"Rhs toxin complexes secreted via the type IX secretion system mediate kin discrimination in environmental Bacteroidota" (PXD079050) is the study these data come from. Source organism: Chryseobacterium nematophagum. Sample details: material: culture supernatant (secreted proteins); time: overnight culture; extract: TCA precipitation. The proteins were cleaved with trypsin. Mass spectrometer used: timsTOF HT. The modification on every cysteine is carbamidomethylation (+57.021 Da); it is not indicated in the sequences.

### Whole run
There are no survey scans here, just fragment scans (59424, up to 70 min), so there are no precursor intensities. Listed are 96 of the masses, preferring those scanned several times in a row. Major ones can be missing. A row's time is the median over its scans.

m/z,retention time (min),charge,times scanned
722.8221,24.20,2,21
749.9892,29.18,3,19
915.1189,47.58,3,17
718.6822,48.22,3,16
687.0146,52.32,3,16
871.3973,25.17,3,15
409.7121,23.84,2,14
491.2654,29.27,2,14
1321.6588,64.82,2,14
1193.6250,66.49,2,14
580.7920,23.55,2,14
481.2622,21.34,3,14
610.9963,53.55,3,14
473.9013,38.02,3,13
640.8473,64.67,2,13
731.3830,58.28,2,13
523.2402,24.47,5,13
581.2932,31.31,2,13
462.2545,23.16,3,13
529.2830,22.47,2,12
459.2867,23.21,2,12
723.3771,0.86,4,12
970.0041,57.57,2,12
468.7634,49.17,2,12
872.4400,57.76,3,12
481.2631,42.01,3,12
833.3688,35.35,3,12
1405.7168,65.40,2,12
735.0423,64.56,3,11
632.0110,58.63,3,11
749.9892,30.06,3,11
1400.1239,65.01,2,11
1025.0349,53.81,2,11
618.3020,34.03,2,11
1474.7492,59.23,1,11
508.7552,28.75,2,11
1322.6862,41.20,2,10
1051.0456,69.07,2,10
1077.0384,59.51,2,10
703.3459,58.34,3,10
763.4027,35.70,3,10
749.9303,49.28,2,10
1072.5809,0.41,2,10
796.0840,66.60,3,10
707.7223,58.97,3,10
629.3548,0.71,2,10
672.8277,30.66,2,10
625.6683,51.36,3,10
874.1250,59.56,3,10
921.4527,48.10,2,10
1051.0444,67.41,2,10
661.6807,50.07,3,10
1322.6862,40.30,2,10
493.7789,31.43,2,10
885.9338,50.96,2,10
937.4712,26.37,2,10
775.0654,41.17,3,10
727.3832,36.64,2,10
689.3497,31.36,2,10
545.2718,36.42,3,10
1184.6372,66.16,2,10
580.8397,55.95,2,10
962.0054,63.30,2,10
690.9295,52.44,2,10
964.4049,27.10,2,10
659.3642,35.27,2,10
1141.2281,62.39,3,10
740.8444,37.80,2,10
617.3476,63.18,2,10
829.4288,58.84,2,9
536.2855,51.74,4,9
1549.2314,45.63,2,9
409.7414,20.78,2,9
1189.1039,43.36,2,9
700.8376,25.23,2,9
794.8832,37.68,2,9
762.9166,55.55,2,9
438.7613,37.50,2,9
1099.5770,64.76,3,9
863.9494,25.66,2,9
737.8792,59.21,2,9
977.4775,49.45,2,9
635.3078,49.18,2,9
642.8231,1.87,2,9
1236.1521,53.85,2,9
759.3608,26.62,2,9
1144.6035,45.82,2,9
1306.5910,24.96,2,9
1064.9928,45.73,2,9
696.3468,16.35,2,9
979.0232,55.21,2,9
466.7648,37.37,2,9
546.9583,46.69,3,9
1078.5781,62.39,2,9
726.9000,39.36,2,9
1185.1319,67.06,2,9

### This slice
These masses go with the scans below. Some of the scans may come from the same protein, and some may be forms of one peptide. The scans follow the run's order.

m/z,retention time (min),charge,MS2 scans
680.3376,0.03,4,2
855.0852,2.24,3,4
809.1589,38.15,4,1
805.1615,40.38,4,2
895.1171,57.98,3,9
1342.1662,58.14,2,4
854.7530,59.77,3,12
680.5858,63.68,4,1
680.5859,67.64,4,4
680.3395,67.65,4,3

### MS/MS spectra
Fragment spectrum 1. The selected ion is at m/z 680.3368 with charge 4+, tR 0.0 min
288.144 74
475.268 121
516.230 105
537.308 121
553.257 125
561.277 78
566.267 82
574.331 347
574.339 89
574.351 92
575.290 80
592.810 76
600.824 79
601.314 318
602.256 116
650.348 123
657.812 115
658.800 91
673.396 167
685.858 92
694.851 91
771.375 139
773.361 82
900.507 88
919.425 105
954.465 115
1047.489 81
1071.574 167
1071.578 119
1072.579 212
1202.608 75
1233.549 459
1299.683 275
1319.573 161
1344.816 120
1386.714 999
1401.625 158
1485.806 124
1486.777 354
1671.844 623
Peak annotations: 900.51 -> y8 | 1071.58 -> y10 +GN | 600.82 -> y11²⁺ +E | 1299.68 -> y12 +V | 650.35 -> y12²⁺ | 1386.71 -> y13 +S | 1485.81 -> y14 +V | 1671.84 -> y16 +GE | 602.26 -> b5 | 919.43 -> b8 +GIF | 1047.49 -> b9 +Q | 1233.55 -> b11 +GE | 657.81 -> b12-H2O²⁺ | 1401.63 -> b13-H2O
Ranking:
1. YDSVHGIFQGEVSVEGNDLVVNGKR | 90%
From: Glyceraldehyde-3-phosphate dehydrogenase (gap, A0A3M7L5I1)

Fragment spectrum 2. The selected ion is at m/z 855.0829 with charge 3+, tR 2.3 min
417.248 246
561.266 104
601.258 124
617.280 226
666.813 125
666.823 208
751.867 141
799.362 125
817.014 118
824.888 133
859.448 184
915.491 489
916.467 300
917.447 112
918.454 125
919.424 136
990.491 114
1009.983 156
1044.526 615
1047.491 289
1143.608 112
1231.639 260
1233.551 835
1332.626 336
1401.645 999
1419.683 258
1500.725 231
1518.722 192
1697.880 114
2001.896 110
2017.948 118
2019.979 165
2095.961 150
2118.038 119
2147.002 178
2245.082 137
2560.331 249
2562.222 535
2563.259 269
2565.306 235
Peak annotations: 417.25 -> y4 | 915.49 -> y9 | 1044.53 -> y10 +E | 1143.61 -> y11 +V | 919.42 -> b8 | 1047.49 -> b9 +Q | 1233.55 -> b11 +GE | 617.28 -> b11²⁺ | 1332.63 -> b12 +V | 666.81 -> b12²⁺ | 1518.72 -> b14 +SV | 2245.08 -> b21 | 1401.65 -> b13-H2O | 1500.73 -> b14-H2O
Ranking:
1. YDSVHGIFQGEVSVEGNDLVVNGK via the M+1 peak | 90%
From: Glyceraldehyde-3-phosphate dehydrogenase (gap, A0A3M7L5I1)

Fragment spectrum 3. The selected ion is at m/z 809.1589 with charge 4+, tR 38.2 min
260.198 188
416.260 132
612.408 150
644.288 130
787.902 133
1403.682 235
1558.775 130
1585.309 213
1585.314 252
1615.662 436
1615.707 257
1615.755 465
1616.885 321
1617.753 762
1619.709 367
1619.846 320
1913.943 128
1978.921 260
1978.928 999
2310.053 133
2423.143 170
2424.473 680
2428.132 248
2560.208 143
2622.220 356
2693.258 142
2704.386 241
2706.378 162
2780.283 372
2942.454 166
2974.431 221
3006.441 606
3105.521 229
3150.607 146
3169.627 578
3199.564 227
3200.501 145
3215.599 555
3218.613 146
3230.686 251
Peak annotations: 260.20 -> y2 +IK | 1978.93 -> y17 | 2310.05 -> y20 +DDT | 2622.22 -> y23 +PSK | 2693.26 -> y24 +A | 2780.28 -> y25 +S | 3006.44 -> y27 +IL | 3105.52 -> y28 +V | 612.41 -> b6 | 2974.43 -> b27 | 2942.45 -> y27-CH4SO | 644.29 -> internal-PSKDDT
Ranking:
1. KVILSAPSKDDTPM(ox)FVM(ox)GVNHTELTDDIK | 90%
From: Glyceraldehyde-3-phosphate dehydrogenase (gap, A0A3M7L5I1)

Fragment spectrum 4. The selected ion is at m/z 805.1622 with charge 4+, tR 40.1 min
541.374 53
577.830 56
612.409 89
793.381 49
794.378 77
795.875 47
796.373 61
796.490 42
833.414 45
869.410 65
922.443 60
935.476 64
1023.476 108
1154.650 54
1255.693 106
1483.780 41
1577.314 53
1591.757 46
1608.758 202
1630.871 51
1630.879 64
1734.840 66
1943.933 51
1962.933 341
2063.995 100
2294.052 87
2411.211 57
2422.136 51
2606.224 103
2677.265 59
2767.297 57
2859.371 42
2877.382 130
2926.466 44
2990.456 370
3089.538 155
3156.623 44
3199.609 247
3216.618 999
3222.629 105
Compared with scan 3, the neutral mass is about 15.99 Da lighter. Recurring here: scan 3's b6. Moved by the same mass: scan 3's y17 to 1962.93, y20 to 2294.05, y23 to 2606.22, y24 to 2677.27, y27 to 2990.46.
Peak annotations: 833.41 -> y7 | 794.38 -> y14²⁺ | 1734.84 -> y15 +F | 1962.93 -> y17 +PM | 2064.00 -> y18 +T | 2294.05 -> y20 +DD | 2422.14 -> y21 +K | 2606.22 -> y23 +PS | 869.41 -> y23³⁺ | 2677.27 -> y24 +A | 2877.38 -> y26 +LS | 2990.46 -> y27 +I | 3089.54 -> y28 +V | 541.37 -> b5 | 612.41 -> b6 +A | 796.49 -> b8 +PS | 1154.65 -> b11 +KDD | 577.83 -> b11²⁺ | 1255.69 -> b12 +T | 1483.78 -> b14 +PM | 1630.87 -> b15 +F | 1023.48 -> y18-H2O²⁺ | 2859.37 -> y26-H2O | 2926.47 -> y27-CH4SO
Ranking:
1. KVILSAPSKDDTPMFVM(ox)GVNHTELTDDIK | 90%
From: Glyceraldehyde-3-phosphate dehydrogenase (gap, A0A3M7L5I1)

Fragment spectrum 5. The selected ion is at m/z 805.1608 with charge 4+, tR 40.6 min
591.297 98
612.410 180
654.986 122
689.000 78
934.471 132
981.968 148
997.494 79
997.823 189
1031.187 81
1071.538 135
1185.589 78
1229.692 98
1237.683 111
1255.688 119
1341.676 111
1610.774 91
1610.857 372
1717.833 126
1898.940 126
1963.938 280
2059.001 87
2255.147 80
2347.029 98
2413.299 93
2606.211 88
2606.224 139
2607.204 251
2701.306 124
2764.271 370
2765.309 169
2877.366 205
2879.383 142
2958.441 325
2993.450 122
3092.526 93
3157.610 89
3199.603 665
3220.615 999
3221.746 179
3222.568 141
The same precursor as scan 4 and at about the same time. The peaks in common include scan 4's b6, b12, y23 and y26.
Peak annotations: 591.30 -> y5 | 934.47 -> y8 +TEL | 1071.54 -> y9 +H | 1185.59 -> y10 +N | 1341.68 -> y12 +GV | 981.97 -> y17²⁺ | 654.99 -> y17³⁺ | 2606.21 -> y23 | 2764.27 -> y25 +SA | 2877.37 -> y26 +L | 997.49 -> y27³⁺ +I | 612.41 -> b6 | 1255.69 -> b12 | 2958.44 -> b27 | 1717.83 -> y15-NH3 | 1898.94 -> y17-CH4SO | 1237.68 -> b12-H2O | 997.82 -> y27³⁺ 13C | 2607.20 -> y23 13C
Ranking:
1. KVILSAPSKDDTPMFVM(ox)GVNHTELTDDIK | 60%
2. KVILSAPSKDDTPM(ox)FVMGVNHTELTDDIK | 30%
From: Glyceraldehyde-3-phosphate dehydrogenase (gap, A0A3M7L5I1)

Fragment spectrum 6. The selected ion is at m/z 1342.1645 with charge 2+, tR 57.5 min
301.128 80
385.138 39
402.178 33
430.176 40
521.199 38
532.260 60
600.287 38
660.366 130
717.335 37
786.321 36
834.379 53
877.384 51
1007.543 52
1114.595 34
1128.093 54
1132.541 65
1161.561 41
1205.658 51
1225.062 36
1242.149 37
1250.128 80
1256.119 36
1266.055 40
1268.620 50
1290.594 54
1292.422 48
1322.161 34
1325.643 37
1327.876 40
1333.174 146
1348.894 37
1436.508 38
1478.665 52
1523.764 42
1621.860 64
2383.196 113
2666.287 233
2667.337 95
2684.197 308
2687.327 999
Peak annotations: 660.37 -> y6 | 1205.66 -> y11 | 1621.86 -> y15 | 2383.20 -> y22 | 301.13 -> b2 +WN | 430.18 -> b3 +E | 600.29 -> b5 +IG | 1161.56 -> b10 | 1290.59 -> b11 +E | 1478.67 -> b13 +ST | 1132.54 -> b20-NH3²⁺ | 1225.06 -> b22-NH3²⁺ | 402.18 -> a3 | 1333.17 -> precursor-H2O²⁺
Ranking:
1. WNEIGADYIVESTGLFLDKENAAK | 90%
From: Glyceraldehyde-3-phosphate dehydrogenase (gap, A0A3M7L5I1)

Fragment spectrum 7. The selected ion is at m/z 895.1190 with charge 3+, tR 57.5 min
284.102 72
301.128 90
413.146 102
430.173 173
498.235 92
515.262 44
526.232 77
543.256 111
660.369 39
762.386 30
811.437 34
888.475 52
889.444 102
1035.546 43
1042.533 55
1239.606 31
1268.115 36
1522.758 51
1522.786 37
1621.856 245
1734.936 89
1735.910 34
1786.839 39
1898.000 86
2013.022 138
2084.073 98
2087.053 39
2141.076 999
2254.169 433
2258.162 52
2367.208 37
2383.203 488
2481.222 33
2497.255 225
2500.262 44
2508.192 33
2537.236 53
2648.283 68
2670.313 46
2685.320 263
The same neutral mass as scan 6, in a different charge state and at about the same time. The peaks in common include scan 6's b2, b3, y6, y15 and y22.
Peak annotations: 660.37 -> y6 | 888.48 -> y8 +LD | 1035.55 -> y9 +F | 1522.79 -> y14 | 1621.86 -> y15 +V | 811.44 -> y15²⁺ | 1734.94 -> y16 +I | 1898.00 -> y17 +Y | 2013.02 -> y18 +D | 2084.07 -> y19 +A | 1042.53 -> y19²⁺ | 2141.08 -> y20 +G | 2254.17 -> y21 +I | 2383.20 -> y22 +E | 2497.26 -> y23 +N | 301.13 -> b2 +WN | 430.17 -> b3 +E | 543.26 -> b4 +I | 2537.24 -> b23 | 284.10 -> b2-NH3 | 413.15 -> b3-NH3 | 526.23 -> b4-NH3 | 515.26 -> a4 | 889.44 -> precursor-NH3³⁺
Ranking:
1. WNEIGADYIVESTGLFLDKENAAK | 99%
From: Glyceraldehyde-3-phosphate dehydrogenase (gap, A0A3M7L5I1)

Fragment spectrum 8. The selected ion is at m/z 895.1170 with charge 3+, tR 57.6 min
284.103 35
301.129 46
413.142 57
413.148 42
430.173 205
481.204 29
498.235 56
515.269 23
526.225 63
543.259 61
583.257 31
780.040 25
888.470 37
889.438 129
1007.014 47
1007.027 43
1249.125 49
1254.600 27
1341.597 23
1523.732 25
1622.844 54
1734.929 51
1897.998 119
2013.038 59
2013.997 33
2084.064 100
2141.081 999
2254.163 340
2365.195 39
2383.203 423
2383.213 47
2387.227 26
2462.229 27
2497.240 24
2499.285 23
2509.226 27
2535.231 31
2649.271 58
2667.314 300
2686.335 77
Same precursor as scan 7 and at about the same time. Recurring here: scan 7's y16, y17, y18, y19, y20, y21, y22 and y23.
Peak annotations: 888.47 -> y8 | 1734.93 -> y16 | 1898.00 -> y17 +Y | 2013.04 -> y18 +D | 1007.01 -> y18²⁺ | 2084.06 -> y19 +A | 2141.08 -> y20 +G | 2254.16 -> y21 +I | 2383.20 -> y22 +E | 2497.24 -> y23 +N | 1249.13 -> y23²⁺ | 301.13 -> b2 +WN | 430.17 -> b3 +E | 543.26 -> b4 +I | 2365.20 -> y22-H2O | 284.10 -> b2-NH3 | 413.15 -> b3-NH3 | 526.23 -> b4-NH3 | 583.26 -> b5-NH3 | 889.44 -> precursor-NH3³⁺
Ranking:
1. WNEIGADYIVESTGLFLDKENAAK | 90%
From: Glyceraldehyde-3-phosphate dehydrogenase (gap, A0A3M7L5I1)

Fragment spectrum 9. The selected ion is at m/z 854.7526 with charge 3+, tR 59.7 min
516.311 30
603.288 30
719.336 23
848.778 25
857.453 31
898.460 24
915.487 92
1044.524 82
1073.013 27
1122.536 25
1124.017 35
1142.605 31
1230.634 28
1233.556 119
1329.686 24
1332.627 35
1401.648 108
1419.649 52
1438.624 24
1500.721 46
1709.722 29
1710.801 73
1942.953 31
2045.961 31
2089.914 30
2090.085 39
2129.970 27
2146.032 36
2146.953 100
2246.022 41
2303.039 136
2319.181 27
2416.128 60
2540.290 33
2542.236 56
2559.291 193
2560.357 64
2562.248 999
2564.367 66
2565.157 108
Relative to scan 1, this peptide measures about 156.08 Da lighter. Recurring here: that scan's b11. Moved by the same mass: scan 1's y10 to 915.49 (y9 here), y13 to 1230.63 (y12 here).
Peak annotations: 516.31 -> y5 | 915.49 -> y9 | 1044.52 -> y10 +E | 1230.63 -> y12 +SV | 1329.69 -> y13 +V | 1142.61 -> y22²⁺ | 1233.56 -> b11 | 1332.63 -> b12 +V | 1419.65 -> b13 +S | 2146.03 -> b20 | 2416.13 -> b23 +VNG | 898.46 -> y9-NH3 | 1942.95 -> y19-H2O | 1401.65 -> b13-H2O | 1500.72 -> b14-H2O | 2562.25 -> precursor
Ranking:
1. YDSVHGIFQGEVSVEGNDLVVNGK | 90%
From: Glyceraldehyde-3-phosphate dehydrogenase (gap, A0A3M7L5I1)

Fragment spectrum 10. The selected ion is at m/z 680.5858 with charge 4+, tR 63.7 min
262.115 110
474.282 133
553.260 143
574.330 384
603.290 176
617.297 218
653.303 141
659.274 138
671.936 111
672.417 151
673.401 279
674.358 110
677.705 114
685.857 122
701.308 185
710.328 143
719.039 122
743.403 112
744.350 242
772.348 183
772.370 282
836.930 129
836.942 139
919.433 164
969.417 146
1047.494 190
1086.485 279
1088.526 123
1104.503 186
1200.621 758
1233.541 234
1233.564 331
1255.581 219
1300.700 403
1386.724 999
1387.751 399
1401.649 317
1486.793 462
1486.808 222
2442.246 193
Peak annotations: 574.33 -> y5 | 673.40 -> y6 +V | 1300.70 -> y12 | 1486.79 -> y14 +VS | 836.93 -> y16²⁺ +GE | 659.27 -> b6 | 772.37 -> b7 +I | 919.43 -> b8 +F | 1047.49 -> b9 +Q | 1104.50 -> b10 +G | 1233.56 -> b11 +E | 710.33 -> b13²⁺ +VS | 685.86 -> y13-NH3²⁺ | 1086.49 -> b10-H2O | 1401.65 -> b13-H2O
Ranking:
1. YDSVHGIFQGEVSVEGNDLVVN(deam)GKR | 25%
2. YDSVHGIFQGEVSVEGNDLVVNGKR via the M+1 peak | 15%
From: Glyceraldehyde-3-phosphate dehydrogenase (gap, A0A3M7L5I1), if the peptide is right

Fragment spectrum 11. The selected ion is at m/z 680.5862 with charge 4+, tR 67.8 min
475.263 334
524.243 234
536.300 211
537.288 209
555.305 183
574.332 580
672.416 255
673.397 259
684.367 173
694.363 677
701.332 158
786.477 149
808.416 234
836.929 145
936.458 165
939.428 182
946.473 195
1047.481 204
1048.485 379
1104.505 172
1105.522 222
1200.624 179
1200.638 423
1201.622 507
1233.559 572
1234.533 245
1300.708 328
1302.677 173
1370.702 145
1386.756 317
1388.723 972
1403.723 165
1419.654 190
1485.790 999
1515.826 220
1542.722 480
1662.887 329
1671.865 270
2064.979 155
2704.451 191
Against scan 1, this peptide measures about 1.00 Da heavier. Shared peaks include that scan's b9 and b11. Moved by the same mass: that scan's y12 to 1300.71.
Peak annotations: 475.26 -> y4 | 574.33 -> y5 +V | 673.40 -> y6 +V | 786.48 -> y7 +L | 1201.62 -> y11 | 1300.71 -> y12 +V | 694.36 -> y13²⁺ +S | 808.42 -> y15²⁺ +EV | 836.93 -> y16²⁺ +G | 1047.48 -> b9 | 524.24 -> b9²⁺ | 1104.51 -> b10 +G | 1233.56 -> b11 +E | 1419.65 -> b13 +VS | 1370.70 -> y13-NH3 | 701.33 -> b13-H2O²⁺
Ranking:
1. YDSVHGIFQGEVSVEGNDLVVN(deam)GKR | 85%
From: Glyceraldehyde-3-phosphate dehydrogenase (gap, A0A3M7L5I1)

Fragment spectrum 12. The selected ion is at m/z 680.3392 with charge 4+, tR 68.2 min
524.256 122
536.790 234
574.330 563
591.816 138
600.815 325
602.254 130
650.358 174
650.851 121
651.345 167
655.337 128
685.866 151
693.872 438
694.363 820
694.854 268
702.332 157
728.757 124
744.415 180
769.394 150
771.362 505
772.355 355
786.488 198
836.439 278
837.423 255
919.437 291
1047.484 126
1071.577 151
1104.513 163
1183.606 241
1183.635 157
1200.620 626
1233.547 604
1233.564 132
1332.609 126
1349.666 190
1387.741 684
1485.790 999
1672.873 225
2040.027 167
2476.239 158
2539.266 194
The same precursor as scan 1, but 68 min later. Shared peaks include that scan's b5, b8, b9, b11, y10, y11²⁺, y12²⁺ and y14.
Peak annotations: 1071.58 -> y10 | 1200.62 -> y11 +E | 600.82 -> y11²⁺ | 650.36 -> y12²⁺ +V | 693.87 -> y13²⁺ +S | 1485.79 -> y14 +V | 836.44 -> y16²⁺ +GE | 602.25 -> b5 | 772.36 -> b7 +GI | 919.44 -> b8 +F | 1047.48 -> b9 +Q | 524.26 -> b9²⁺ | 1104.51 -> b10 +G | 1233.55 -> b11 +E | 1332.61 -> b12 +V | 1183.61 -> y11-NH3 | 591.82 -> y11-H2O²⁺
Ranking:
1. YDSVHGIFQGEVSVEGNDLVVNGKR | 90%
From: Glyceraldehyde-3-phosphate dehydrogenase (gap, A0A3M7L5I1)

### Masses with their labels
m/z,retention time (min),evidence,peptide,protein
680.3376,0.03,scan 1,YDSVHGIFQGEVSVEGNDLVVNGKR,gap
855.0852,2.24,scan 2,YDSVHGIFQGEVSVEGNDLVVNGK via the M+1 peak,gap
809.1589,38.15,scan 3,KVILSAPSKDDTPM(ox)FVM(ox)GVNHTELTDDIK,gap
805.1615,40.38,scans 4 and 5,KVILSAPSKDDTPMFVM(ox)GVNHTELTDDIK,gap
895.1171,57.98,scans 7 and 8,WNEIGADYIVESTGLFLDKENAAK,gap
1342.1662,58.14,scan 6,WNEIGADYIVESTGLFLDKENAAK,gap
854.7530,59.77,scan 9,YDSVHGIFQGEVSVEGNDLVVNGK,gap
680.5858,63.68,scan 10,YDSVHGIFQGEVSVEGNDLVVN(deam)GKR (only a guess),"gap, if the peptide is right"
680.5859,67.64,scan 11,YDSVHGIFQGEVSVEGNDLVVN(deam)GKR,gap
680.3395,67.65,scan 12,YDSVHGIFQGEVSVEGNDLVVNGKR,gap

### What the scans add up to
- Scans 1, 2, 3, 4, 5, 6, 7, 8, 9, 11 and 12: 4 peptides of Glyceraldehyde-3-phosphate dehydrogenase (gap, A0A3M7L5I1). These scans cover residues 48-72, 86-109 and 117-145 of its 334 residues. Scan 10 may belong here too.